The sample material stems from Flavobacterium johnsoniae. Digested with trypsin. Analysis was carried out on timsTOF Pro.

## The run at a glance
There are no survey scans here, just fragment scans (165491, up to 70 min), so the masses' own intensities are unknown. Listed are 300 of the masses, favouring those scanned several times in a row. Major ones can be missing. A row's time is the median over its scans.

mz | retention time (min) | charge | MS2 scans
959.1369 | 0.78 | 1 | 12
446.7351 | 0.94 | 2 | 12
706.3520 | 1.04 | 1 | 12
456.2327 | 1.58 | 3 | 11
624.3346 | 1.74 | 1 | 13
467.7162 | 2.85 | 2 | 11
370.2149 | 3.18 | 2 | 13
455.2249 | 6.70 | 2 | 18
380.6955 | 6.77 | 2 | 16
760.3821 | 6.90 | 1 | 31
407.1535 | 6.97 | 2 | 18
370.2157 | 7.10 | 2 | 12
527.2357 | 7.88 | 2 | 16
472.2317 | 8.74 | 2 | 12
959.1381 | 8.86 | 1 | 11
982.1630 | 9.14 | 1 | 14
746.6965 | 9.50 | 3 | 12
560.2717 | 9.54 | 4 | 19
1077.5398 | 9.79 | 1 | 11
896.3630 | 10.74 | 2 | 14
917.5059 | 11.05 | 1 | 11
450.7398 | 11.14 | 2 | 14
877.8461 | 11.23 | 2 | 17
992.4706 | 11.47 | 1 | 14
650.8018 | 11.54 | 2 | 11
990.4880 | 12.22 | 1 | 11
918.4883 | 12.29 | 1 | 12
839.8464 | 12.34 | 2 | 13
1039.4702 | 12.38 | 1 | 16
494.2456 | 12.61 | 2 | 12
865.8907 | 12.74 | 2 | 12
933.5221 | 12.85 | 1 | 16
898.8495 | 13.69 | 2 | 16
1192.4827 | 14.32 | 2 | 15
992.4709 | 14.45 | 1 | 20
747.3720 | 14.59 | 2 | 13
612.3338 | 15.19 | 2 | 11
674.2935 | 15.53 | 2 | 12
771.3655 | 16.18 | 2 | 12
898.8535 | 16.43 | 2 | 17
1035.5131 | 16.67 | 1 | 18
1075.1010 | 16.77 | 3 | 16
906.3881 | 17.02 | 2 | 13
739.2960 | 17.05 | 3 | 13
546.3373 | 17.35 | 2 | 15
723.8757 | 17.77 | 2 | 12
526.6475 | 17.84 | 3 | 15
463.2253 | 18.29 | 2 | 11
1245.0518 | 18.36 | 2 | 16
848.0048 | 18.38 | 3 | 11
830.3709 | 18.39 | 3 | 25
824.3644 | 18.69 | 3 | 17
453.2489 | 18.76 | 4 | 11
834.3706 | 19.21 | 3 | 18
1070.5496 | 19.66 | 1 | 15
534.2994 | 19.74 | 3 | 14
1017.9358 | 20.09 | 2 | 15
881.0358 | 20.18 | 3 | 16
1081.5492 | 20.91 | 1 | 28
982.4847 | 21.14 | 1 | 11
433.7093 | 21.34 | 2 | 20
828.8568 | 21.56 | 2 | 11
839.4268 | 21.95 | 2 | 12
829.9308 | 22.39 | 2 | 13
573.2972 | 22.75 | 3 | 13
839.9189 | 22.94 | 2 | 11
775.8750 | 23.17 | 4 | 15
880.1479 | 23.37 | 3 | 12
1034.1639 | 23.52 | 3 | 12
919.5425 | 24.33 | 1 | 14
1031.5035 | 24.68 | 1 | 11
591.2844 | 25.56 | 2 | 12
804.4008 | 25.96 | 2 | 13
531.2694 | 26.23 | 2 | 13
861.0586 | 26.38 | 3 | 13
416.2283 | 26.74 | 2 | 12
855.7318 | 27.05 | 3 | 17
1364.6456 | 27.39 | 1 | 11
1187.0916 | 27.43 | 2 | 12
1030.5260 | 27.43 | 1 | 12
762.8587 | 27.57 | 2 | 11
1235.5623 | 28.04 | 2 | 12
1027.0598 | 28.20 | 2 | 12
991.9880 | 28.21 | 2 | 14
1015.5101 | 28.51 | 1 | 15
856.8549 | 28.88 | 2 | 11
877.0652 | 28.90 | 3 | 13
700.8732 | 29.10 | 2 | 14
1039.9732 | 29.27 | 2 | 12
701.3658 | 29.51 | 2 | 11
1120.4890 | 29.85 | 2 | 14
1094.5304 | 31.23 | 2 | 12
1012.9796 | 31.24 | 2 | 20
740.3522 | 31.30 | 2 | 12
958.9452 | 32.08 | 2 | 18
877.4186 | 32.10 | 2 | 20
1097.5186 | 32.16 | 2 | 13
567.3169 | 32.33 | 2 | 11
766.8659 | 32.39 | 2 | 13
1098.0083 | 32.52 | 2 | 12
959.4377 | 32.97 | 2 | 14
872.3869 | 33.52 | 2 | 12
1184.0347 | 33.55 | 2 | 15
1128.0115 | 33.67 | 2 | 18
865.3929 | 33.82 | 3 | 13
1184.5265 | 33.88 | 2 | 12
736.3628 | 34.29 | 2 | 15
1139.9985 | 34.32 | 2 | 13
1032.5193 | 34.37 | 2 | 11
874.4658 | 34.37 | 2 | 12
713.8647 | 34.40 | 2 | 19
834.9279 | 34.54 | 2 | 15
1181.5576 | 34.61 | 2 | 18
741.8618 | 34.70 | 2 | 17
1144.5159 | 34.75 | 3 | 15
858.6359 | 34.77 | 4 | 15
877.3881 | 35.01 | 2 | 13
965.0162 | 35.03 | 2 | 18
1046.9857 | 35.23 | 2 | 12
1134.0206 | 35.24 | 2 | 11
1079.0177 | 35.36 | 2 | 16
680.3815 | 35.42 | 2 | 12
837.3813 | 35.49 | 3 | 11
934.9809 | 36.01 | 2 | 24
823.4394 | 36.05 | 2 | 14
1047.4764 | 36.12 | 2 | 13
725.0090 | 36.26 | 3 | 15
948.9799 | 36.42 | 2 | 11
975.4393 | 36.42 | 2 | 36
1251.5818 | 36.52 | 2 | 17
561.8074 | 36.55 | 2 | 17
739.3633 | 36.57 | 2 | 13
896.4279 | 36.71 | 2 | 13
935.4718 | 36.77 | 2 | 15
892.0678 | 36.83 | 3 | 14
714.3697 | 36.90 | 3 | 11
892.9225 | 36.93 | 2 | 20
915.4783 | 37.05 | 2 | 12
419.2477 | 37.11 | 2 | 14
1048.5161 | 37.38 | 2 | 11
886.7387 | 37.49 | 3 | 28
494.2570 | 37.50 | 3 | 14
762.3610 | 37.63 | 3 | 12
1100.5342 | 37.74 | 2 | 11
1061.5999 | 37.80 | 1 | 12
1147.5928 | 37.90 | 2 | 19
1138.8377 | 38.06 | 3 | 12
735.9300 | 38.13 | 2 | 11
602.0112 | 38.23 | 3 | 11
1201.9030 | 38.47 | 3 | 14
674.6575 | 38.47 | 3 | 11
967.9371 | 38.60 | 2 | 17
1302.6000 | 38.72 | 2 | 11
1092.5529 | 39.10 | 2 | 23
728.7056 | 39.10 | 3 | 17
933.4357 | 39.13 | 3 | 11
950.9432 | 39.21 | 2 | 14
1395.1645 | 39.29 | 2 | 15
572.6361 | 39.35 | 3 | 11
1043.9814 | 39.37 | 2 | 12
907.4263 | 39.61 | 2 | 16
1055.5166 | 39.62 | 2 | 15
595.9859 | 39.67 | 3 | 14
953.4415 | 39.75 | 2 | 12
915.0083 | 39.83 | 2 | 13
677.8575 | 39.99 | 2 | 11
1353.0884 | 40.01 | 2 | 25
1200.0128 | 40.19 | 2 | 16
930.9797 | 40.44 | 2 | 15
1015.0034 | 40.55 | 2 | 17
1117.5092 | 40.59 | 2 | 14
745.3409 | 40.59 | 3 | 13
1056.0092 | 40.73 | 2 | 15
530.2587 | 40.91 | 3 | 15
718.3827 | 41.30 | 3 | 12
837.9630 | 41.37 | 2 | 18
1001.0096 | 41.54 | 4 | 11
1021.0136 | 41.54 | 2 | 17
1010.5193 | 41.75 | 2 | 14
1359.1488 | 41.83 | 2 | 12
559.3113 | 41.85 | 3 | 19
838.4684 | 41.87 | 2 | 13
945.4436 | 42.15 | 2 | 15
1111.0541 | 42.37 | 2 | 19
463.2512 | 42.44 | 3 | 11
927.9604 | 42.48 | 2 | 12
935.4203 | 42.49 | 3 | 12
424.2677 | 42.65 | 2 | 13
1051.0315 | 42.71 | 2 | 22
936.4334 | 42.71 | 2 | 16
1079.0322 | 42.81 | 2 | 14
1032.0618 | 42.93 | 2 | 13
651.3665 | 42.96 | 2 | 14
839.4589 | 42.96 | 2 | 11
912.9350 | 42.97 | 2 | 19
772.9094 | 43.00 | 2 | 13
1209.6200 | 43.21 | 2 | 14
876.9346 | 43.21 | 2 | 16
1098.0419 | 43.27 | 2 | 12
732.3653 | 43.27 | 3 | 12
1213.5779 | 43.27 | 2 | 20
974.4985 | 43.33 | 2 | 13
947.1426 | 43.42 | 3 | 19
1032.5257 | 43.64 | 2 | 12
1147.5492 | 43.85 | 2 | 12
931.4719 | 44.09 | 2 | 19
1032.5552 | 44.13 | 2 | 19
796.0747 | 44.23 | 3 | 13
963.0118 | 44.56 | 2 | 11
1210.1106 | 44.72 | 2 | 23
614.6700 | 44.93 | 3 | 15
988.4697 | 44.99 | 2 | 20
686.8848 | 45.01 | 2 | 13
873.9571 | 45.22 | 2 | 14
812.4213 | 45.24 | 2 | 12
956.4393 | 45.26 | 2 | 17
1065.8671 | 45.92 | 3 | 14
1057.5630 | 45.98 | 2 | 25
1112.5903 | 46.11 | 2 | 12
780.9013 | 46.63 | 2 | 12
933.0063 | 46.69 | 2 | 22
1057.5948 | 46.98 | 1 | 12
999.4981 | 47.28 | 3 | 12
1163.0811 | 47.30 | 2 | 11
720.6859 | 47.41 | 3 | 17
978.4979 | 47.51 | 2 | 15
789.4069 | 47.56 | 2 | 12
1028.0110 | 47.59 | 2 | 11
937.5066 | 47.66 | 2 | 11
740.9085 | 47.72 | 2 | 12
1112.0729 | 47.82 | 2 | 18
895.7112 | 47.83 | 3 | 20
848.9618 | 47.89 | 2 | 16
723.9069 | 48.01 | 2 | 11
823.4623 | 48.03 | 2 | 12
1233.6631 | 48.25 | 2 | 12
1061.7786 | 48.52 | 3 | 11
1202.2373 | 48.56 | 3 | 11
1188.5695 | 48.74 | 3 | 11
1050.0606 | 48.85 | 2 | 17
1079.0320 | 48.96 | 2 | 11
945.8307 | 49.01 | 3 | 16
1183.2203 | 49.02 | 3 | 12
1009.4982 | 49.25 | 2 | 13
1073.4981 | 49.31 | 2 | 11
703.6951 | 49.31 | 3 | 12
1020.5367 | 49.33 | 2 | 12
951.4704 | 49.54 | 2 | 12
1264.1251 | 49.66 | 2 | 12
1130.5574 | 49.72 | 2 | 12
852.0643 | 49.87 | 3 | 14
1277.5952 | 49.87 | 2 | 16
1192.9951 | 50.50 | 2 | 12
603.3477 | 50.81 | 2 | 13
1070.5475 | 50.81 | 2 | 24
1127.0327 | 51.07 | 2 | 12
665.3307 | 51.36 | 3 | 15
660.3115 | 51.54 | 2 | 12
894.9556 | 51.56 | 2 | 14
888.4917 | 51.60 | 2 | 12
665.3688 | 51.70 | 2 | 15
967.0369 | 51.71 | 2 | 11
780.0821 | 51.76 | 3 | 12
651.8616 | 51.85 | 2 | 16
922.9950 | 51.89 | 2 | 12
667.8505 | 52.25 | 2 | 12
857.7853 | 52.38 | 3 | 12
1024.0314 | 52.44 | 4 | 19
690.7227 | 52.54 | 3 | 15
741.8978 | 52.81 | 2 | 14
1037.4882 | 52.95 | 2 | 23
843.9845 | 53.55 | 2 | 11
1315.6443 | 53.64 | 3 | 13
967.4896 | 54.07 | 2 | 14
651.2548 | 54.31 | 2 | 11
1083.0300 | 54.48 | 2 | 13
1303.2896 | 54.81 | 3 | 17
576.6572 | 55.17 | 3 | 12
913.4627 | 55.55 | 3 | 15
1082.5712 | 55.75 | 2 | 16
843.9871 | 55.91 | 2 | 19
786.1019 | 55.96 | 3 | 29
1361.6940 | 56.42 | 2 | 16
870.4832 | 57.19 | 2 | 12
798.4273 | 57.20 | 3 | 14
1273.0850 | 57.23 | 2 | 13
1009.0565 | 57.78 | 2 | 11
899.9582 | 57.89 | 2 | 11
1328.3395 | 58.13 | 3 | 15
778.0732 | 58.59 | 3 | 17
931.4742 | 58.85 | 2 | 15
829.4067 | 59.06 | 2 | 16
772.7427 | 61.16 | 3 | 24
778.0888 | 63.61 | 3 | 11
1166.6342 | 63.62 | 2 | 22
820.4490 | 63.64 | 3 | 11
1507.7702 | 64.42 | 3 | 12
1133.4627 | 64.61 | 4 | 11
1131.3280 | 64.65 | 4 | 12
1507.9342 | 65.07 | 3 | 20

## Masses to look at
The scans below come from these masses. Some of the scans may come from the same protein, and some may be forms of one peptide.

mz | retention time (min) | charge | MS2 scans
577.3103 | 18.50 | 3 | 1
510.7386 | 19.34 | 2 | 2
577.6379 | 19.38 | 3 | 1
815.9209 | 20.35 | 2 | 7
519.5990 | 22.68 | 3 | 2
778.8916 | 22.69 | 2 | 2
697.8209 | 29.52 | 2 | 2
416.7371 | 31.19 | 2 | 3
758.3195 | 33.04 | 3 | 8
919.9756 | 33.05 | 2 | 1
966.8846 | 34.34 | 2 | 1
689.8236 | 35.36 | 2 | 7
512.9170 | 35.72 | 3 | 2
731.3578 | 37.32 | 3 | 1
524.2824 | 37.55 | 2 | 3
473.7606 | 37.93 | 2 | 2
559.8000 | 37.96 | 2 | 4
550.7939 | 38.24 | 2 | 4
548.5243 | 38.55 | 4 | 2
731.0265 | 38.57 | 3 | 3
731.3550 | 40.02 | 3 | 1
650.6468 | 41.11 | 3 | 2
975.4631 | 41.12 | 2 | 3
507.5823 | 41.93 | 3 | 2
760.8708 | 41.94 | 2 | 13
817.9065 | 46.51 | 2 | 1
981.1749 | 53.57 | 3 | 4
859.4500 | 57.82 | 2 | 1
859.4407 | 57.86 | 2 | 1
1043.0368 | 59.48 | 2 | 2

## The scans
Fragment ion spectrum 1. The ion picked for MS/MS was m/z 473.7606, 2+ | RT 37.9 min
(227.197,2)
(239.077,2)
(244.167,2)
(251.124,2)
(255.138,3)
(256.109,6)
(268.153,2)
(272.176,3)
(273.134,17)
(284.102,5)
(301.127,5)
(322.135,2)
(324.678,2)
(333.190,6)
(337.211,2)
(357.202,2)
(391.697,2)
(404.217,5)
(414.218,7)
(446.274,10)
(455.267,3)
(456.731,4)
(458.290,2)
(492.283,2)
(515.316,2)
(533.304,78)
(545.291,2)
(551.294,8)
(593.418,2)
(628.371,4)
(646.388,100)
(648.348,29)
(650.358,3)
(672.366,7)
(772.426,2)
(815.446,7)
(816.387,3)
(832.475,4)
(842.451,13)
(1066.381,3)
Rank 1: NWLSIASR (0.99)
Source protein: SusC-like TonB-dependent receptor (Fjoh_4559, A5FB67)
Marked peaks: {"a2": 273.134, "b2-17": 284.102, "b2": 301.127, "y3": 333.190, "b3": 414.218, "y4": 446.274, "y5": 533.304, "y6-18": 628.371, "y6": 646.388, "y7-17": 815.446, "y7": 832.475}

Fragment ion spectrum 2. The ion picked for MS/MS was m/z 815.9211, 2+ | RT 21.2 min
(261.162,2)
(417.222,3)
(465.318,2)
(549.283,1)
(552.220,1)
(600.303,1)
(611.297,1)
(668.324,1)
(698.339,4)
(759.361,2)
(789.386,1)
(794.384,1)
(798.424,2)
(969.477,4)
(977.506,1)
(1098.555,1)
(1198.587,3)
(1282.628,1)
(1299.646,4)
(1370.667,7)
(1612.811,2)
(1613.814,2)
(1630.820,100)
Rank 1: IFATTQGTLSH[+57.0215]ANGR (0.90)
Source protein: SusC-like TonB-dependent receptor (Fjoh_4559, A5FB67)
Marked peaks: {"b2": 261.162, "y4": 417.222, "y10^2": 549.283, "y5": 611.297, "y6": 698.339, "y7-17": 794.384, "y9": 969.477, "y11": 1198.587, "y12-17": 1282.628, "y12": 1299.646, "y13": 1370.667}

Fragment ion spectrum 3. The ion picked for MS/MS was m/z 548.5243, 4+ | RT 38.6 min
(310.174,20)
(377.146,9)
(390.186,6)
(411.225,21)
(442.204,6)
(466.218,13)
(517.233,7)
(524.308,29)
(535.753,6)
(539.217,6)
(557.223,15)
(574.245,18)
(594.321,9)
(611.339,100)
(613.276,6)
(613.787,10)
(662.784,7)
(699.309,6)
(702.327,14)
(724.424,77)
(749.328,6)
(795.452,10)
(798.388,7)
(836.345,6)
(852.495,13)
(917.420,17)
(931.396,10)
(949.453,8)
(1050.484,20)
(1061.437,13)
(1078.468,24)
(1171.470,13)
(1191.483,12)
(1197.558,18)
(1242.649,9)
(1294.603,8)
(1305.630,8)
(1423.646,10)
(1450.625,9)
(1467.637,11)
Rank 1: NKSEDKNDFFNGALSLTYK (0.99)
Source protein: SusC-like TonB-dependent receptor (Fjoh_4559, A5FB67)
Marked peaks: {"y2": 310.174, "internal-NDF": 377.146, "y3": 411.225, "b8^2": 466.218, "y4": 524.308, "b5-17": 557.223, "b5": 574.245, "y5-17": 594.321, "y5": 611.339, "b10^2": 613.276, "y6": 724.424, "y7": 795.452, "b7-18": 798.388, "y8": 852.495, "b8": 931.396, "a9": 1050.484, "b9-17": 1061.437, "b9": 1078.468, "y11-18": 1242.649, "b13-17": 1450.625, "b13": 1467.637}

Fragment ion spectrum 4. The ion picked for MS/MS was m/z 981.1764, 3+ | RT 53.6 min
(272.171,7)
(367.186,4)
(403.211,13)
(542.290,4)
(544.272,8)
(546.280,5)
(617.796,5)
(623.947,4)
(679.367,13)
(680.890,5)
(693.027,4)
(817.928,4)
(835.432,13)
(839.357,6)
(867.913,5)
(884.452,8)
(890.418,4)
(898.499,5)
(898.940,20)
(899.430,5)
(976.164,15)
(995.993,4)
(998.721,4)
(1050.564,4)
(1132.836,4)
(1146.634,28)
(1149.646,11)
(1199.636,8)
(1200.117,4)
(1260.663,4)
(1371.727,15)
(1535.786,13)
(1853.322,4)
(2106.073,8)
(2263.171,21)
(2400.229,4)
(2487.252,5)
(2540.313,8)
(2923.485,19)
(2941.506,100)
Rank 1: TSQNIANKPVNGFYFNPLTGVYLMPR (0.90)
Source protein: SusC-like TonB-dependent receptor (Fjoh_4559, A5FB67)
Marked peaks: {"y2": 272.171, "y3": 403.211, "b5": 544.272, "y5": 679.367, "y10": 1146.634, "y21^2": 1199.636, "y11": 1260.663, "b13": 1371.727, "b21": 2263.171, "precursor": 2941.506}

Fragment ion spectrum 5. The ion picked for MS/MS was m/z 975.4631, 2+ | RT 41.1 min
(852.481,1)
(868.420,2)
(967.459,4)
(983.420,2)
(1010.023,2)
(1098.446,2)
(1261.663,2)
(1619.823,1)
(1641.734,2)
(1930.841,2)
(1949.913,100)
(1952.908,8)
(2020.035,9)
Rank 1: SEDKNDFFN[+0.9840]GALSLTYK (0.60)
Source protein: SusC-like TonB-dependent receptor (Fjoh_4559, A5FB67), if the peptide is right
Marked peaks: {"y8": 852.481, "b8": 983.420, "b9": 1098.446, "y11": 1261.663, "precursor": 1949.913}

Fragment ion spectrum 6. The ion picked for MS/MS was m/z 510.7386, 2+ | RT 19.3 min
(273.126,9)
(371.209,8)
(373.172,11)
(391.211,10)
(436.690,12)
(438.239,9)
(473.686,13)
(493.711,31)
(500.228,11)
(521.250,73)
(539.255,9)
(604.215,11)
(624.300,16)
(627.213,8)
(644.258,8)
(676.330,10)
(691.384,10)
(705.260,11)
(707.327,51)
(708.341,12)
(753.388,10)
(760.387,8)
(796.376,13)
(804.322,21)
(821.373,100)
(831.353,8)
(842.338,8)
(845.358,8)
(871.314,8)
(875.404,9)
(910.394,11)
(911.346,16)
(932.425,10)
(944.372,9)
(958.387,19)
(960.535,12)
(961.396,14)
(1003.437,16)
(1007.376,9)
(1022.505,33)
Rank 1: AQNWMTNR (0.60)
Source protein: SusC-like TonB-dependent receptor (Fjoh_4559, A5FB67), if the peptide is right
Marked peaks: {"b4": 500.228, "y4": 521.250, "y5": 707.327, "y6": 821.373}

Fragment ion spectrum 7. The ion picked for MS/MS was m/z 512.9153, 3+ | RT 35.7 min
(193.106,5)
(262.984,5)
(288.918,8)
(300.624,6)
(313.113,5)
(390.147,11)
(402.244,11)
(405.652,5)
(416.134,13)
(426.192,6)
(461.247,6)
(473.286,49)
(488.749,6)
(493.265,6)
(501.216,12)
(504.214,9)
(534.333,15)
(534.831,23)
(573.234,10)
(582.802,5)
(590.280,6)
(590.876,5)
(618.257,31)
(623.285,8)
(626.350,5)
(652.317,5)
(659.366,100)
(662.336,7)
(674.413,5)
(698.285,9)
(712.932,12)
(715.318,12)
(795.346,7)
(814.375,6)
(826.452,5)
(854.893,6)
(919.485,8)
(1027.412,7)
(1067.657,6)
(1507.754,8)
Rank 1: DIM[+15.9949]QNPYWAINR (0.99)
Source protein: SusC-like TonB-dependent receptor (Fjoh_4559, A5FB67)
Marked peaks: {"internal-M[+15.9949]QN": 390.147, "y3": 402.244, "y4": 473.286, "b4": 504.214, "b5": 618.257, "y5": 659.366, "b6-17": 698.285, "b6": 715.318, "b7-64": 814.375, "y7": 919.485}

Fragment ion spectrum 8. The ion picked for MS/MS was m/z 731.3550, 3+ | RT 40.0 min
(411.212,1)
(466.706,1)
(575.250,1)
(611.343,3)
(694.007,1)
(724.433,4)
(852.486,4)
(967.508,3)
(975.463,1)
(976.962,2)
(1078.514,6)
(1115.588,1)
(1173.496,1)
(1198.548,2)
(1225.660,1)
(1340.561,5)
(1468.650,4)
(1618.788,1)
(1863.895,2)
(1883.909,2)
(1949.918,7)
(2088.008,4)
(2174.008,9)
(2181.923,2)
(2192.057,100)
Compared with scan 3, this peptide measures about 0.98 Da heavier. The peaks in common include scan 3's y5, y6 and y8.
Rank 1: NKSEDKNDFFN[+0.9840]GALSLTYK (0.85) / NKSEDKN[+0.9840]DFFNGALSLTYK (0.05)
The doubt is over which residue is modified.
Source protein: SusC-like TonB-dependent receptor (Fjoh_4559, A5FB67)
Marked peaks for the leading candidate: {"y5": 611.343, "y6": 724.433, "y8": 852.486, "y9": 967.508, "y17^2": 975.463, "b11": 1340.561, "b13": 1468.650, "y14": 1618.788, "y17": 1949.918, "precursor": 2192.057}

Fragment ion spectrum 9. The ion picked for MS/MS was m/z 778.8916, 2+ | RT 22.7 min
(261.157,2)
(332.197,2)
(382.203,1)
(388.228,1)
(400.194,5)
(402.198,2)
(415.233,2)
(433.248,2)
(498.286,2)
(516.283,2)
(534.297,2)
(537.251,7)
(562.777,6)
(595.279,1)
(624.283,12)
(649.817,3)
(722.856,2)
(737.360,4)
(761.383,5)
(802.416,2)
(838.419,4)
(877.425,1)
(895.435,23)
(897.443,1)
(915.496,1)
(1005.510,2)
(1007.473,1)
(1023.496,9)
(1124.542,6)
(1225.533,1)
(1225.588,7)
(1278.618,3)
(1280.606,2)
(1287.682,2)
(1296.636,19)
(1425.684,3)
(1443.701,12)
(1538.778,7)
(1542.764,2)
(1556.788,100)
Relative to scan 2, the neutral mass is about 74.06 Da lighter. Shared peaks include that scan's b2. Moved by the same mass: scan 2's y5 to 537.251, y6 to 624.283, y9 to 895.435, y11 to 1124.542, y12 to 1225.588.
Rank 1: IFATTQGTLSHAN[-17.0265]GR (0.70)
Source protein: SusC-like TonB-dependent receptor (Fjoh_4559, A5FB67), if the peptide is right
Marked peaks: {"b2": 261.157, "b3": 332.197, "y4": 400.194, "internal-ATTQ": 402.198, "b4-18": 415.233, "b4": 433.248, "b5-18": 516.283, "b5": 534.297, "y5": 537.251, "y11^2": 562.777, "y6": 624.283, "y7": 737.360, "b8-18": 802.416, "y8": 838.419, "y9-18": 877.425, "y9": 895.435, "b9-18": 915.496, "y10": 1023.496, "y11": 1124.542, "y12": 1225.588, "y13-18": 1278.618, "y13": 1296.636, "y14-18": 1425.684, "y14": 1443.701, "precursor": 1556.788}

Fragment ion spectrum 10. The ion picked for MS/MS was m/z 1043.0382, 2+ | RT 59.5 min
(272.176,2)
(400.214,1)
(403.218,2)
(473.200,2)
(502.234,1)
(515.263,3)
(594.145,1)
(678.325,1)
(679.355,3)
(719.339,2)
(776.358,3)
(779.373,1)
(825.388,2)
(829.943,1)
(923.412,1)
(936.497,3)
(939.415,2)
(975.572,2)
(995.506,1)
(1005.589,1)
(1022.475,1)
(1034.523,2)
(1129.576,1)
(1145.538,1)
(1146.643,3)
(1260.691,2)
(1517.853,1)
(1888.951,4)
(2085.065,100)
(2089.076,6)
Against scan 4, the neutral mass is about 856.45 Da lighter. Recurring here: that scan's y2, y3, y5, y10 and y11.
Rank 1: PVNGFYFNPLTGVYLMPR (0.99)
Source protein: SusC-like TonB-dependent receptor (Fjoh_4559, A5FB67)
Marked peaks: {"y2": 272.176, "y3": 403.218, "b5": 515.263, "b6": 678.325, "y5": 679.355, "b7": 825.388, "y8": 936.497, "precursor-17^2": 1034.523, "y10": 1146.643, "y11": 1260.691, "y16": 1888.951, "precursor": 2085.065}

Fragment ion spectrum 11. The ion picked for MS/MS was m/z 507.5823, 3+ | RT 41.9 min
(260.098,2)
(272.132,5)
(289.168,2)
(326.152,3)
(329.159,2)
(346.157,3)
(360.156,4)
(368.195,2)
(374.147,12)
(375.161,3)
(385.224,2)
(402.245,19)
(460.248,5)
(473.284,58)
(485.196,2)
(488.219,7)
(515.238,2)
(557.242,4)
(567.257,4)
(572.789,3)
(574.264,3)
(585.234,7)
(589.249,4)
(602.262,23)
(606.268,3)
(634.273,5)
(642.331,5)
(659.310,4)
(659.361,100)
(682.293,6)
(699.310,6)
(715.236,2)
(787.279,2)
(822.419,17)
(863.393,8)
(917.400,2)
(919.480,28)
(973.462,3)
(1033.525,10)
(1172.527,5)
Relative to scan 7, the neutral mass is about 16.00 Da lighter. Shared peaks include that scan's y3, y4, y5 and y7. Moved by the same mass: scan 7's b4 to 488.219, b5 to 602.262, b6 to 699.310.
Rank 1: DIMQNPYWAINR (0.99)
Source protein: SusC-like TonB-dependent receptor (Fjoh_4559, A5FB67)
Marked peaks: {"y2-17": 272.132, "b3": 360.156, "internal-MQN": 374.147, "y3-17": 385.224, "y3": 402.245, "y7^2": 460.248, "y4": 473.284, "b4": 488.219, "y9-17^2": 572.789, "a5": 574.264, "b5-17": 585.234, "b5": 602.262, "y5-17": 642.331, "y5": 659.361, "b6-17": 682.293, "b6": 699.310, "y6": 822.419, "y7": 919.480, "y8": 1033.525}

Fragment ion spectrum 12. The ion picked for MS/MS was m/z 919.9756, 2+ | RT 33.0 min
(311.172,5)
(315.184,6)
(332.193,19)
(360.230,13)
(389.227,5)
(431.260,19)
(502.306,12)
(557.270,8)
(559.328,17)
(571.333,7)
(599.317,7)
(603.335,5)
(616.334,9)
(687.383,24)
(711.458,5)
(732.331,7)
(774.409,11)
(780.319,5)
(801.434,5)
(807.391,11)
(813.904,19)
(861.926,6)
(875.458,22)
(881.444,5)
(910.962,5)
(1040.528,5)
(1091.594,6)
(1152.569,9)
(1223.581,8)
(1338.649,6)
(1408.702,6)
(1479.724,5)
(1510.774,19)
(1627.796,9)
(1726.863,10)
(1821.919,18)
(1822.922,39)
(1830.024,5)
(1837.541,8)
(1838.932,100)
Rank 1: LVFAANANYTSQNIANK (0.99)
Source protein: SusC-like TonB-dependent receptor (Fjoh_4559, A5FB67)
Marked peaks: {"y3": 332.193, "b3": 360.230, "b4": 431.260, "b5": 502.306, "y5": 559.328, "b6-17": 599.317, "b6": 616.334, "b7": 687.383, "y7": 774.409, "b8": 801.434, "y15^2": 813.904, "y8": 875.458, "precursor-18^2": 910.962, "b11": 1152.569, "y11": 1223.581, "y13": 1408.702, "y14": 1479.724, "precursor": 1838.932}

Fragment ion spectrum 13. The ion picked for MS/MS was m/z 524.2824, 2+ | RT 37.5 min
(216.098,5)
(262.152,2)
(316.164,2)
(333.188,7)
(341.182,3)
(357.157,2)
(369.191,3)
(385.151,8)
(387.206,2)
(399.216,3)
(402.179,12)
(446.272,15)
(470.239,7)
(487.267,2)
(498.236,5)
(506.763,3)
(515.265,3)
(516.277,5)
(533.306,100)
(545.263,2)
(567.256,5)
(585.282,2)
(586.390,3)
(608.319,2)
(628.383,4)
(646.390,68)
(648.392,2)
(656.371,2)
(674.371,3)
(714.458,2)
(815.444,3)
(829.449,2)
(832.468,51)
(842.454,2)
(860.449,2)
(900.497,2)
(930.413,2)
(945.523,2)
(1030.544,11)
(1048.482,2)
Compared with scan 1, the neutral mass is about 101.04 Da heavier. Recurring here: that scan's y3, y4, y5, y6 and y7. Shifted by that mass: scan 1's b2 to 402.179 (b3 here), b3 to 515.265 (b4 here).
Rank 1: TNWLSIASR (0.99)
Source protein: SusC-like TonB-dependent receptor (Fjoh_4559, A5FB67)
Marked peaks: {"b2": 216.098, "y2": 262.152, "y3-17": 316.164, "y3": 333.188, "internal-WLS-18": 369.191, "b3-17": 385.151, "internal-WLS": 387.206, "b3": 402.179, "y4": 446.272, "a4": 487.267, "b4-17": 498.236, "b4": 515.265, "y5-17": 516.277, "y5": 533.306, "y6-18": 628.383, "y6": 646.390, "y7-17": 815.444, "y7": 832.468}

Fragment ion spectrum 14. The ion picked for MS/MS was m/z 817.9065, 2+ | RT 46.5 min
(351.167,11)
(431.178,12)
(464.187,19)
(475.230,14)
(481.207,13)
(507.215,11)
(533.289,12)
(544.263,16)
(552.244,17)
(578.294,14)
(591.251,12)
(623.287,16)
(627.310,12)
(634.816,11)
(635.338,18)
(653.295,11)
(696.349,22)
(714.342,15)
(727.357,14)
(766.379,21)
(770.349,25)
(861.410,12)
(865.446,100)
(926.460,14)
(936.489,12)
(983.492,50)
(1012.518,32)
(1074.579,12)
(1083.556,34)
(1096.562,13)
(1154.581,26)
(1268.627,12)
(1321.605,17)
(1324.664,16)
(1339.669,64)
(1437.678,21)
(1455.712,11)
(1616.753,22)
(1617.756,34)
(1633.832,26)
Rank 1: FFDDKLVFAANANY (0.90)
Source protein: SusC-like TonB-dependent receptor (Fjoh_4559, A5FB67)
Marked peaks: {"y4": 481.207, "y5": 552.244, "y6": 623.287, "b11^2": 634.816, "b5": 653.295, "b13^2": 727.357, "b6": 766.379, "y7": 770.349, "b7": 865.446, "b8": 1012.518, "b9": 1083.556, "b10": 1154.581, "b11": 1268.627, "b12": 1339.669}

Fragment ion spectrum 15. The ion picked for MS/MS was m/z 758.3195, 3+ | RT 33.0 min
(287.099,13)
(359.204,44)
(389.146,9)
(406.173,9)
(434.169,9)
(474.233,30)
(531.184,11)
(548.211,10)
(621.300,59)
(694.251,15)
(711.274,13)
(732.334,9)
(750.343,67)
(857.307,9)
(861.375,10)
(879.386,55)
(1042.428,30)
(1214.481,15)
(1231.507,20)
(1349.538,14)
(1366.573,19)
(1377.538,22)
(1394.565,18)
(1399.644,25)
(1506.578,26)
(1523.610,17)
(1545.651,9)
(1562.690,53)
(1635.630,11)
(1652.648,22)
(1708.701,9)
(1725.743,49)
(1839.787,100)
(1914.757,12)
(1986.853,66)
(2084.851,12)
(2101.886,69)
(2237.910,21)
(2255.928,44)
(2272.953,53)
Rank 1: GNDFNYYKDNYEEFDPSR (0.99)
Source protein: SusC-like TonB-dependent receptor (Fjoh_4559, A5FB67)
Marked peaks: {"b3": 287.099, "y3": 359.204, "a4": 406.173, "b4": 434.169, "y4": 474.233, "b5-17": 531.184, "b5": 548.211, "y5": 621.300, "b6-17": 694.251, "b6": 711.274, "y6-18": 732.334, "y6": 750.343, "b7-17": 857.307, "y7-18": 861.375, "y7": 879.386, "b10-17": 1214.481, "b10": 1231.507, "a11": 1366.573, "b11-17": 1377.538, "b11": 1394.565, "b12-17": 1506.578, "b12": 1523.610, "y12-17": 1545.651, "y12": 1562.690, "b13-17": 1635.630, "b13": 1652.648, "y13-17": 1708.701, "y13": 1725.743, "y14": 1839.787, "b15": 1914.757, "y15": 1986.853, "y16-17": 2084.851, "y16": 2101.886, "precursor": 2272.953}

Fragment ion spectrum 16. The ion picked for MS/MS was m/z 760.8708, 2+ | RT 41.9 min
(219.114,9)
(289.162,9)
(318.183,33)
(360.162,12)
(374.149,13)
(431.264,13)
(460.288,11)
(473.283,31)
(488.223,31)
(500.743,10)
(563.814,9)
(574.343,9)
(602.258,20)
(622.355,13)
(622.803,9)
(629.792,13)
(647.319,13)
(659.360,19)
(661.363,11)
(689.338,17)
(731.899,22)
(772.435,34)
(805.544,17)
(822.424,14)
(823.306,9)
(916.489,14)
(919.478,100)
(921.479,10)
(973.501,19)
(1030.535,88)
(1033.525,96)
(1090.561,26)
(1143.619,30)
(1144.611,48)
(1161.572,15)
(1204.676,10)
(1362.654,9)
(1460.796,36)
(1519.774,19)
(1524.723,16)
Same neutral mass as scan 11, in a different charge state and at about the same time. Recurring here: scan 11's b3, b4, b5, y4, y5, y6, y7 and y8.
Rank 1: DIMQNPYWAINR (0.99)
Source protein: SusC-like TonB-dependent receptor (Fjoh_4559, A5FB67)
Marked peaks: {"y2": 289.162, "b3": 360.162, "internal-MQN": 374.149, "y4": 473.283, "b4": 488.223, "b5": 602.258, "y5": 659.360, "y6": 822.424, "y7": 919.478, "y8": 1033.525, "y9": 1161.572}

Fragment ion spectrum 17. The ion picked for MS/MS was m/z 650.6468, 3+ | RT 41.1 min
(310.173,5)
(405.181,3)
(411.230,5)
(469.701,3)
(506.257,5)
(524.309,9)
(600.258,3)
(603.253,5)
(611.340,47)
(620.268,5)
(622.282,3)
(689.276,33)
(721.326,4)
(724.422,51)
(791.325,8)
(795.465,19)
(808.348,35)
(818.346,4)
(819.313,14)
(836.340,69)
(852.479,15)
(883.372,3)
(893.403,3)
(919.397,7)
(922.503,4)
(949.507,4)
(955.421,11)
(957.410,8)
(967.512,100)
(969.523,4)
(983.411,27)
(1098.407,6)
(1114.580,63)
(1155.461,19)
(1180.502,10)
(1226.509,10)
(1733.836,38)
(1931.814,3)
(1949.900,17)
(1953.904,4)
Against scan 8, this peptide measures about 242.12 Da lighter. The peaks in common include scan 8's y5, y6, y8 and y9. Moved by the same mass: scan 8's b13 to 1226.509 (b11 here).
Rank 1: SEDKNDFFN[+0.9840]GALSLTYK (0.99)
Source protein: SusC-like TonB-dependent receptor (Fjoh_4559, A5FB67)
Marked peaks: {"y2": 310.173, "y3": 411.230, "y4": 524.309, "y5": 611.340, "b6": 689.276, "y6": 724.422, "y7": 795.465, "a7": 808.348, "b7-18": 818.346, "b7-17": 819.313, "b7": 836.340, "y8": 852.479, "b16-18^2": 893.403, "y9-18": 949.507, "a8": 955.421, "y9": 967.512, "b8": 983.411, "y10": 1114.580, "b10": 1155.461, "b11": 1226.509, "y15": 1733.836}

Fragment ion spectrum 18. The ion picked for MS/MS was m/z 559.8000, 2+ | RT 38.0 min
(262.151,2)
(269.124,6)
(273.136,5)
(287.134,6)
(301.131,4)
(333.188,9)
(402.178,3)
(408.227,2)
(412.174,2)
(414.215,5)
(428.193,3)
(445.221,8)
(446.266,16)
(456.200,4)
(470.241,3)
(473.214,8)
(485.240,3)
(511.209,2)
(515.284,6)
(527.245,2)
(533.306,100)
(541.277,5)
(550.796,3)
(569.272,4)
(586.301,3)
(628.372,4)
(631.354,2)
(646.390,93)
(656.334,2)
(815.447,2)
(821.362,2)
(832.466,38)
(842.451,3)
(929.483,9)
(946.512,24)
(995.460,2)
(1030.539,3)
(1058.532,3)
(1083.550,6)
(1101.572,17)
Against scan 13, the neutral mass is about 71.04 Da heavier. Recurring here: that scan's y2, y3, y4, y5, y6 and y7. Shifted by that mass: that scan's b2 to 287.134 (b3 here), b3 to 473.214 (b4 here), b4 to 586.301 (b5 here).
Rank 1: ATNWLSIASR (0.99)
Source protein: SusC-like TonB-dependent receptor (Fjoh_4559, A5FB67)
Marked peaks: {"y2": 262.151, "b3-18": 269.124, "internal-NW-28": 273.136, "b3": 287.134, "internal-NW": 301.131, "y3": 333.188, "internal-TNW": 402.178, "y7-17^2": 408.227, "internal-NWL": 414.215, "a4": 445.221, "y4": 446.266, "b4": 473.214, "y5": 533.306, "precursor-18^2": 550.796, "b5-17": 569.272, "b5": 586.301, "y6-18": 628.372, "y6": 646.390, "y7-17": 815.447, "y7": 832.466, "y8-17": 929.483, "y8": 946.512, "y9-17": 1030.539}

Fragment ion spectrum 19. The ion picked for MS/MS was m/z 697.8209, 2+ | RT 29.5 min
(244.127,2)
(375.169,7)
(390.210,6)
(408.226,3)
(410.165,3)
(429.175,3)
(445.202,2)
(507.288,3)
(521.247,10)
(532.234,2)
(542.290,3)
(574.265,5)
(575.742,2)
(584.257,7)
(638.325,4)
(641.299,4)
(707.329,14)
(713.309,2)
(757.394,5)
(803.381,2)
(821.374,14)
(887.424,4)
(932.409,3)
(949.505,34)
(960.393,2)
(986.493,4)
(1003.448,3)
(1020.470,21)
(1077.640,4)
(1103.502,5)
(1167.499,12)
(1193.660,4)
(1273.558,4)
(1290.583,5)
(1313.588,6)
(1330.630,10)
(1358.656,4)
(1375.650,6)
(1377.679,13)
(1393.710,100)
Rank 1: NLM[+15.9949]AQNWMTNR (0.99)
Source protein: SusC-like TonB-dependent receptor (Fjoh_4559, A5FB67)
Marked peaks: {"b3": 375.169, "y3": 390.210, "b4-17": 429.175, "y4": 521.247, "b5": 574.265, "y9-17^2": 575.742, "y9^2": 584.257, "y5": 707.329, "y6": 821.374, "y7-17": 932.409, "y8-17": 1003.448, "y8": 1020.470, "y9-64": 1103.502, "y9": 1167.499}
Likely also present: SNDKPTIMVFNK [z=2] - y3 408.226, b4 445.202, b8 887.424, b9 986.493

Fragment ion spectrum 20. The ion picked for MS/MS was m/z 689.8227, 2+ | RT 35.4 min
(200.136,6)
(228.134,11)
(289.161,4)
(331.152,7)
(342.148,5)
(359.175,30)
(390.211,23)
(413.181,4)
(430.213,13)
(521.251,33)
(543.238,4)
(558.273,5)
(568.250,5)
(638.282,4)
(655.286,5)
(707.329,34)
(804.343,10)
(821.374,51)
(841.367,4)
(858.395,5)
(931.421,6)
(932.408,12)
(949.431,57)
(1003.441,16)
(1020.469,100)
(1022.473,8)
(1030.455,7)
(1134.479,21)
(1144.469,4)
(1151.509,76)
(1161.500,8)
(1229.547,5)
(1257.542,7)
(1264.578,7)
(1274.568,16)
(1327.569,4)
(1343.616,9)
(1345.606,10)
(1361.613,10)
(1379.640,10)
Relative to scan 19, this peptide measures about 16.00 Da lighter. The peaks in common include scan 19's y3, y4, y5, y6 and y8. Shifted by that mass: scan 19's b3 to 359.175, b5 to 558.273, y9 to 1151.509.
Rank 1: NLMAQNWMTNR (0.99)
Source protein: SusC-like TonB-dependent receptor (Fjoh_4559, A5FB67)
Marked peaks: {"b2": 228.134, "y2": 289.161, "b3-17": 342.148, "b3": 359.175, "y3": 390.211, "b4-17": 413.181, "b4": 430.213, "y4": 521.251, "b5": 558.273, "b6-17": 655.286, "y5": 707.329, "y6-17": 804.343, "y6": 821.374, "b7-17": 841.367, "b7": 858.395, "y7-18": 931.421, "y7-17": 932.408, "y7": 949.431, "y8-17": 1003.441, "y8": 1020.469, "y9-17": 1134.479, "y9": 1151.509}

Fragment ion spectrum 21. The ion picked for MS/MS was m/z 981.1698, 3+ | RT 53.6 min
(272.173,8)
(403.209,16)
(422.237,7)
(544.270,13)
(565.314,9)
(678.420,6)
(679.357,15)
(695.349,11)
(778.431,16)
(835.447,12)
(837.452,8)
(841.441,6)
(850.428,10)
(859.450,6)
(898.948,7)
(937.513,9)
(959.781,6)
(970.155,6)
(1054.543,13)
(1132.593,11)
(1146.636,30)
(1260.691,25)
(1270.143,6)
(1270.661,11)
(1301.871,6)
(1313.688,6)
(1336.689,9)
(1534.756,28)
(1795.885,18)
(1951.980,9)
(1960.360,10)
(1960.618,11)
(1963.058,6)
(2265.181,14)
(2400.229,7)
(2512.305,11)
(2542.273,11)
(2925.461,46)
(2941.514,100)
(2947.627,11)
Same precursor as scan 4 and at about the same time. Recurring here: that scan's b5, y2, y3, y5, y10 and y11.
Rank 1: TSQNIANKPVNGFYFNPLTGVYLMPR (0.90)
Source protein: SusC-like TonB-dependent receptor (Fjoh_4559, A5FB67)
Marked peaks: {"y2": 272.173, "y3": 403.209, "b5": 544.270, "y10-17^2": 565.314, "y5": 679.357, "y6": 778.431, "y7": 835.447, "y14-18^2": 850.428, "y14^2": 859.450, "y10": 1146.636, "y11": 1260.691, "b23^2": 1270.143, "b14": 1534.756, "b16": 1795.885, "precursor": 2941.514}

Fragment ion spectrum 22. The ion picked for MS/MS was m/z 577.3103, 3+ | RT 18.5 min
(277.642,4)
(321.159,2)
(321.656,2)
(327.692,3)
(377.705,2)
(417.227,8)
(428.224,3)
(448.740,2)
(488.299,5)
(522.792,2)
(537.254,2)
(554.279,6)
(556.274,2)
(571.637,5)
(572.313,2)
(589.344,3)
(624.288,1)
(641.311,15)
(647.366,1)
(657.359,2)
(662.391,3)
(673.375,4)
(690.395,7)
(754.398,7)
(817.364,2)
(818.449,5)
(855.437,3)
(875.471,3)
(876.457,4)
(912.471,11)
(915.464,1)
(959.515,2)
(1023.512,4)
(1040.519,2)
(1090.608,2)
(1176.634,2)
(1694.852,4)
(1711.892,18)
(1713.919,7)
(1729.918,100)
Rank 1: RIFATTQGTLSHANGR (0.99)
Source protein: SusC-like TonB-dependent receptor (Fjoh_4559, A5FB67)
Marked peaks: {"y5^2": 277.642, "y6^2": 321.159, "y7^2": 377.705, "y4": 417.227, "y8^2": 428.224, "b4": 488.299, "y5-17": 537.254, "y5": 554.279, "precursor-17^3": 571.637, "b5-17": 572.313, "b5": 589.344, "y6-17": 624.288, "y6": 641.311, "b12^2": 657.359, "b6-17": 673.375, "b6": 690.395, "y7": 754.398, "b7": 818.449, "y8": 855.437, "b8": 875.471, "y9": 912.471, "y10-17": 1023.512, "y10": 1040.519, "b11": 1176.634, "precursor": 1729.918}

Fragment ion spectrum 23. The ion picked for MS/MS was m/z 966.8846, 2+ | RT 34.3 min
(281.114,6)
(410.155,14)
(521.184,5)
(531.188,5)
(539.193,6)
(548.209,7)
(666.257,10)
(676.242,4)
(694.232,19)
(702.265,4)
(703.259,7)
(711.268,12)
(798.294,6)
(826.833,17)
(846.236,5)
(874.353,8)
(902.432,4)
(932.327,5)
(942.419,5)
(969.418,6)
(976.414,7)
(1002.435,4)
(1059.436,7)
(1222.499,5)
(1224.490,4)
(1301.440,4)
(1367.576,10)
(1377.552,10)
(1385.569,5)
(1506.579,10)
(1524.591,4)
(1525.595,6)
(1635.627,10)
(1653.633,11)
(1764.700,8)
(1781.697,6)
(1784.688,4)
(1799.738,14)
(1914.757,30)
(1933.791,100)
Relative to scan 15, the neutral mass is about 340.18 Da lighter. Shared peaks include that scan's b5 and b6. Shifted by that mass: scan 15's y5 to 281.114 (y2 here), y6 to 410.155 (y3 here), y7 to 539.193 (y4 here), y12 to 1222.499 (y9 here), y13 to 1385.569 (y10 here).
Rank 1: GNDFNYYKDNYEEFD (0.99)
Source protein: SusC-like TonB-dependent receptor (Fjoh_4559, A5FB67)
Marked peaks: {"y2": 281.114, "y3": 410.155, "y4-18": 521.184, "b5-17": 531.188, "y4": 539.193, "b5": 548.209, "y5": 702.265, "b6": 711.268, "y6-18": 798.294, "b13^2": 826.833, "b7": 874.353, "b8": 1002.435, "y8": 1059.436, "y9": 1222.499, "b11-17": 1377.552, "y10": 1385.569, "b12-17": 1506.579, "b13-17": 1635.627, "b14-18": 1781.697, "b14": 1799.738}

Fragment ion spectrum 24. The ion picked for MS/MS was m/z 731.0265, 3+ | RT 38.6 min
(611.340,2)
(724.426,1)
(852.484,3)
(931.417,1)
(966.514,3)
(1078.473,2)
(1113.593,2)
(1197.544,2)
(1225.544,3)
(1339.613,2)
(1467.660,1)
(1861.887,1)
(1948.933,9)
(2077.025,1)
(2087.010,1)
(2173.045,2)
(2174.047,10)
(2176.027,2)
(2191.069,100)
The same neutral mass as scan 3, at another charge and at about the same time. Shared peaks include that scan's b8, b9, b13, y5, y6 and y8.
Rank 1: NKSEDKNDFFNGALSLTYK (0.99)
Source protein: SusC-like TonB-dependent receptor (Fjoh_4559, A5FB67)
Marked peaks: {"y5": 611.340, "y6": 724.426, "y8": 852.484, "b8": 931.417, "y9": 966.514, "b9": 1078.473, "y10": 1113.593, "b10": 1225.544, "b11": 1339.613, "b13": 1467.660, "y16": 1861.887, "y17": 1948.933, "y18": 2077.025, "precursor": 2191.069}

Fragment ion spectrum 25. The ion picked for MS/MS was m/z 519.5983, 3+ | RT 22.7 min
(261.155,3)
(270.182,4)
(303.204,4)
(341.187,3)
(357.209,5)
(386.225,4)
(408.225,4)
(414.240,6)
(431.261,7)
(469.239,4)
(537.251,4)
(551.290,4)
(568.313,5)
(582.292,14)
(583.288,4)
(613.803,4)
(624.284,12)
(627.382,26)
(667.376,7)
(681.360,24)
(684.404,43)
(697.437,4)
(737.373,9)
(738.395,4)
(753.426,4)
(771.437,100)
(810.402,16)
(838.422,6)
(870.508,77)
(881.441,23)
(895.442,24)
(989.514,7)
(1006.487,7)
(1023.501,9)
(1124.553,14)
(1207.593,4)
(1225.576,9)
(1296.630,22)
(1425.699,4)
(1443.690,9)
Compared with scan 2, the neutral mass is about 74.05 Da lighter. The peaks in common include that scan's b2. Shifted by that mass: scan 2's y5 to 537.251, y6 to 624.284, y9 to 895.442, y11 to 1124.553, y12 to 1225.576.
Rank 1: IFATTQGTLSHAN[-17.0265]GR (0.70)
Source protein: SusC-like TonB-dependent receptor (Fjoh_4559, A5FB67), if the peptide is right
Marked peaks: {"b2": 261.155, "y5": 537.251, "y6": 624.284, "y7": 737.373, "y8": 838.422, "y9": 895.442, "y10-17": 1006.487, "y10": 1023.501, "y11": 1124.553, "y12-18": 1207.593, "y12": 1225.576, "y13": 1296.630, "y14-18": 1425.699, "y14": 1443.690}

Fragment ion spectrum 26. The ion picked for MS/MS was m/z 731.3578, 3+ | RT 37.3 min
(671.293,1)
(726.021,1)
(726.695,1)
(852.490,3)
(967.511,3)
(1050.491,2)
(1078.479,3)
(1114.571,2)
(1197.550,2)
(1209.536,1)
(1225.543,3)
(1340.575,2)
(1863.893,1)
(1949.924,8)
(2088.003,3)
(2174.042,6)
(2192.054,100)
Same precursor as scan 8, but 3 min earlier. The peaks in common include scan 8's b11, y8, y9 and y17.
Rank 1: NKSEDKNDFFN[+0.9840]GALSLTYK (0.60)
Source protein: SusC-like TonB-dependent receptor (Fjoh_4559, A5FB67), if the peptide is right
Marked peaks: {"y8": 852.490, "y9": 967.511, "a9": 1050.491, "b9": 1078.479, "y10": 1114.571, "a10": 1197.550, "b10": 1225.543, "b11": 1340.575, "y17": 1949.924, "precursor": 2192.054}

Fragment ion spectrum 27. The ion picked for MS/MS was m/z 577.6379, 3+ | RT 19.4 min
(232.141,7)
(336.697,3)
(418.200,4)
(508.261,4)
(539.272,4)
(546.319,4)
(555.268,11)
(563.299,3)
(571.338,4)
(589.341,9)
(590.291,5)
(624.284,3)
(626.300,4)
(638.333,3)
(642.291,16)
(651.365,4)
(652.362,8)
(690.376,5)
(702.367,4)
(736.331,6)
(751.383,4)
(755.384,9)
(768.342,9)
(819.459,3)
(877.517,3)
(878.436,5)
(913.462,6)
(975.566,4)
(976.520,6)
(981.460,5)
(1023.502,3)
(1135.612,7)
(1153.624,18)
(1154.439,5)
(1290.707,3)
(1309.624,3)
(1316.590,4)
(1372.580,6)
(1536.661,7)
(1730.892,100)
Against scan 22, this peptide measures about 0.98 Da heavier. Shared peaks include scan 22's b5. Shifted by that mass: that scan's y4 to 418.200, y5 to 555.268, y6 to 642.291, y7 to 755.384, y9 to 913.462.
Rank 1: RIFATTQGTLSHAN[+0.9840]GR (0.85)
Source protein: SusC-like TonB-dependent receptor (Fjoh_4559, A5FB67)
Marked peaks: {"y2": 232.141, "b6-18^2": 336.697, "y4": 418.200, "y5": 555.268, "b5-18": 571.338, "b5": 589.341, "y6-18": 624.284, "y6": 642.291, "y7": 755.384, "y9": 913.462, "b9": 976.520, "y10-18": 1023.502, "precursor": 1730.892}

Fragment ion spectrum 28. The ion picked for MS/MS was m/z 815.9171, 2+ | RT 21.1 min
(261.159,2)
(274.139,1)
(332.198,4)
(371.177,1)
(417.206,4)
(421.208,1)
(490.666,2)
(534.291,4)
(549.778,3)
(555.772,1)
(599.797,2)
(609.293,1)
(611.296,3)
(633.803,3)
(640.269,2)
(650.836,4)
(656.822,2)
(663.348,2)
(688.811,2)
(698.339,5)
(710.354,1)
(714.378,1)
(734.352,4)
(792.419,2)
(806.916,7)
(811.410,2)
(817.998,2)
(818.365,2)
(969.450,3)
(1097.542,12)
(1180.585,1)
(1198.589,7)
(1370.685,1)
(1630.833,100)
Same precursor as scan 2 and at about the same time. Recurring here: that scan's b2, y5, y6, y11 and y13.
Rank 1: IFATTQGTLSH[+57.0215]ANGR (0.70)
Source protein: SusC-like TonB-dependent receptor (Fjoh_4559, A5FB67), if the peptide is right
Marked peaks: {"b2": 261.159, "internal-ATT": 274.139, "b3": 332.198, "internal-FATT": 421.208, "b5": 534.291, "y11^2": 599.797, "y5": 611.296, "y6": 698.339, "precursor-18^2": 806.916, "y7": 811.410, "y10": 1097.542, "y11-18": 1180.585, "y11": 1198.589, "y13": 1370.685, "precursor": 1630.833}

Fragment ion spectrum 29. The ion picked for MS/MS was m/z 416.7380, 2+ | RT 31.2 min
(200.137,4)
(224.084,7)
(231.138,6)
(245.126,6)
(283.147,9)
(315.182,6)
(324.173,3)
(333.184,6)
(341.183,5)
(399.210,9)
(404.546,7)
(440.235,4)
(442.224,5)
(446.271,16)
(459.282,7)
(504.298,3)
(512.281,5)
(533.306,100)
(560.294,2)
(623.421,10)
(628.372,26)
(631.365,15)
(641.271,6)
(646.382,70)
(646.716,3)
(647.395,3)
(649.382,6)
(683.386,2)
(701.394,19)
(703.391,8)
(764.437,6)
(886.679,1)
Relative to scan 1, the neutral mass is about 114.05 Da lighter. The peaks in common include that scan's y3, y4, y5 and y6.
Rank 1: WLSIASR (0.99)
Source protein: SusC-like TonB-dependent receptor (Fjoh_4559, A5FB67)
Marked peaks: {"y2-17": 245.126, "y3-18": 315.182, "y3": 333.184, "y4": 446.271, "y5": 533.306, "y6-18": 628.372, "y6": 646.382}

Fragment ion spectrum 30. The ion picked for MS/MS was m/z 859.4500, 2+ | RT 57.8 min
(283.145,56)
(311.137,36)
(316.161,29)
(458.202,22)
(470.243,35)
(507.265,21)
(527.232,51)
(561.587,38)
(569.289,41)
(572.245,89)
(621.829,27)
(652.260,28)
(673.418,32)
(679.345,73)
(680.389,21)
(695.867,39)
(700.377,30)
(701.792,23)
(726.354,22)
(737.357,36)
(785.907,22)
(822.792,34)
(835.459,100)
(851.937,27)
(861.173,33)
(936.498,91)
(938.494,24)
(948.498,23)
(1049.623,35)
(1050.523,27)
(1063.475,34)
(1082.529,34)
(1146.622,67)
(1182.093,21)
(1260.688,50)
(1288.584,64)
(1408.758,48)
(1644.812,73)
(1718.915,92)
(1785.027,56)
Relative to scan 10, the neutral mass is about 367.18 Da lighter. The peaks in common include scan 10's y8, y10 and y11. Moved by the same mass: that scan's b7 to 458.202 (b3 here).
Rank 1: FYFNPLTGVYLMPR (0.85)
Source protein: SusC-like TonB-dependent receptor (Fjoh_4559, A5FB67)
Marked peaks: {"a2": 283.145, "b2": 311.137, "b3": 458.202, "internal-VYLM": 507.265, "b4": 572.245, "y11-18^2": 621.829, "y12-17^2": 695.867, "y13^2": 785.907, "y7": 835.459, "y8": 936.498, "y10": 1146.622, "y11": 1260.688}

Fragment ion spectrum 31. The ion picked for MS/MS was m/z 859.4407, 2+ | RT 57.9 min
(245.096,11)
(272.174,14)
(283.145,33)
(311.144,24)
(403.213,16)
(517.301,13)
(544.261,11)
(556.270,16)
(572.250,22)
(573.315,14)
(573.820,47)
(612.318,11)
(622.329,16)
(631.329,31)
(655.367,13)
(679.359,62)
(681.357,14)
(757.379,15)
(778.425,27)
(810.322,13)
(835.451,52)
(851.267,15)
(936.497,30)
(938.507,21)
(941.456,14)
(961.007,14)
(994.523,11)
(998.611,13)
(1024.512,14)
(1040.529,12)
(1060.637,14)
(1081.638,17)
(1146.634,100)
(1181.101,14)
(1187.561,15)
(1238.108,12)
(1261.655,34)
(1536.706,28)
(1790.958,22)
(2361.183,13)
Same precursor as scan 30 and at about the same time. The peaks in common include scan 30's b4, y7, y8 and y10.
Rank 1: FYFNPLTGVYLMPR (0.99)
Source protein: SusC-like TonB-dependent receptor (Fjoh_4559, A5FB67)
Marked peaks: {"y2": 272.174, "a2": 283.145, "y3": 403.213, "b4": 572.250, "y10^2": 573.820, "y11-17^2": 622.329, "y5": 679.359, "y6": 778.425, "y7": 835.451, "y8": 936.497, "y10": 1146.634}

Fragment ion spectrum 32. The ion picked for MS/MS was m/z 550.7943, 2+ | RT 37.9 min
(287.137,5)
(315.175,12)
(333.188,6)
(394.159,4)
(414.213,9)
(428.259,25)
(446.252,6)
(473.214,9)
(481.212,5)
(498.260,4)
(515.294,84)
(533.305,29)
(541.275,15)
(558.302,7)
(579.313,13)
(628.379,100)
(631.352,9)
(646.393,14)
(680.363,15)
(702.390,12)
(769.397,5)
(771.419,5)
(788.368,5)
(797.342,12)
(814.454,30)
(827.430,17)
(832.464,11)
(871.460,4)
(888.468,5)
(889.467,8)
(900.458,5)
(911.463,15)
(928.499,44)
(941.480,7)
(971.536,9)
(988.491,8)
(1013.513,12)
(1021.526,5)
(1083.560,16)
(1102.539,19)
Rank 1: none found

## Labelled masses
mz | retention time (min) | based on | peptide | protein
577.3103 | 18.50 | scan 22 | RIFATTQGTLSHANGR | SusC-like TonB-dependent receptor (A5FB67)
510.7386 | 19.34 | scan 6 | AQNWMTNR (uncertain) | SusC-like TonB-dependent receptor (A5FB67), if the peptide is right
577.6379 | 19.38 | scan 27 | RIFATTQGTLSHAN[+0.9840]GR | SusC-like TonB-dependent receptor (A5FB67)
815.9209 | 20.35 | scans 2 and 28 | IFATTQGTLSH[+57.0215]ANGR | SusC-like TonB-dependent receptor (A5FB67)
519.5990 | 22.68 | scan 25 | IFATTQGTLSHAN[-17.0265]GR (uncertain) | SusC-like TonB-dependent receptor (A5FB67), if the peptide is right
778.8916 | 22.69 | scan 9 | IFATTQGTLSHAN[-17.0265]GR (uncertain) | SusC-like TonB-dependent receptor (A5FB67), if the peptide is right
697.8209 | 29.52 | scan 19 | NLM[+15.9949]AQNWMTNR | SusC-like TonB-dependent receptor (A5FB67)
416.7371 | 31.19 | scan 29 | WLSIASR | SusC-like TonB-dependent receptor (A5FB67)
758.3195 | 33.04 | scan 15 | GNDFNYYKDNYEEFDPSR | SusC-like TonB-dependent receptor (A5FB67)
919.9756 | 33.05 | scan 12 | LVFAANANYTSQNIANK | SusC-like TonB-dependent receptor (A5FB67)
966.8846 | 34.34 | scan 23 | GNDFNYYKDNYEEFD | SusC-like TonB-dependent receptor (A5FB67)
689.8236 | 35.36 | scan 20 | NLMAQNWMTNR | SusC-like TonB-dependent receptor (A5FB67)
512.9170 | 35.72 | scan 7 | DIM[+15.9949]QNPYWAINR | SusC-like TonB-dependent receptor (A5FB67)
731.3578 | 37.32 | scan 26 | NKSEDKNDFFN[+0.9840]GALSLTYK (uncertain) | SusC-like TonB-dependent receptor (A5FB67), if the peptide is right
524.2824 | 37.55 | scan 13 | TNWLSIASR | SusC-like TonB-dependent receptor (A5FB67)
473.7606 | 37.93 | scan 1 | NWLSIASR | SusC-like TonB-dependent receptor (A5FB67)
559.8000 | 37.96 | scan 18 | ATNWLSIASR | SusC-like TonB-dependent receptor (A5FB67)
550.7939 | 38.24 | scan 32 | no label | -
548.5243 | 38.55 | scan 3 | NKSEDKNDFFNGALSLTYK | SusC-like TonB-dependent receptor (A5FB67)
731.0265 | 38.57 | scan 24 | NKSEDKNDFFNGALSLTYK | SusC-like TonB-dependent receptor (A5FB67)
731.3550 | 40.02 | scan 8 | NKSEDKNDFFN[+0.9840]GALSLTYK (site uncertain) | SusC-like TonB-dependent receptor (A5FB67)
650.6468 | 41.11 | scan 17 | SEDKNDFFN[+0.9840]GALSLTYK | SusC-like TonB-dependent receptor (A5FB67)
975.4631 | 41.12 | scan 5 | SEDKNDFFN[+0.9840]GALSLTYK (uncertain) | SusC-like TonB-dependent receptor (A5FB67), if the peptide is right
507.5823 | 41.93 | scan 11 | DIMQNPYWAINR | SusC-like TonB-dependent receptor (A5FB67)
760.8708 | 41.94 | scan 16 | DIMQNPYWAINR | SusC-like TonB-dependent receptor (A5FB67)
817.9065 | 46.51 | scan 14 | FFDDKLVFAANANY | SusC-like TonB-dependent receptor (A5FB67)
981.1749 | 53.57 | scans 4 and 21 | TSQNIANKPVNGFYFNPLTGVYLMPR | SusC-like TonB-dependent receptor (A5FB67)
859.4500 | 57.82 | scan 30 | FYFNPLTGVYLMPR | SusC-like TonB-dependent receptor (A5FB67)
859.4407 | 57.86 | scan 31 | FYFNPLTGVYLMPR | SusC-like TonB-dependent receptor (A5FB67)
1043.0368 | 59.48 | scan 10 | PVNGFYFNPLTGVYLMPR | SusC-like TonB-dependent receptor (A5FB67)

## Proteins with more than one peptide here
- Scans 1, 2, 3, 4, 7, 8, 10, 11, 12, 13, 14, 15, 16, 17, 18, 19, 20, 21, 22, 23, 24, 27, 29, 30 and 31: 17 peptides of SusC-like TonB-dependent receptor (Fjoh_4559, A5FB67). These scans cover residues 354-463 and 476-491 of its 1010 residues. Scans 5, 6, 9, 25, 26 and 28 may belong here too.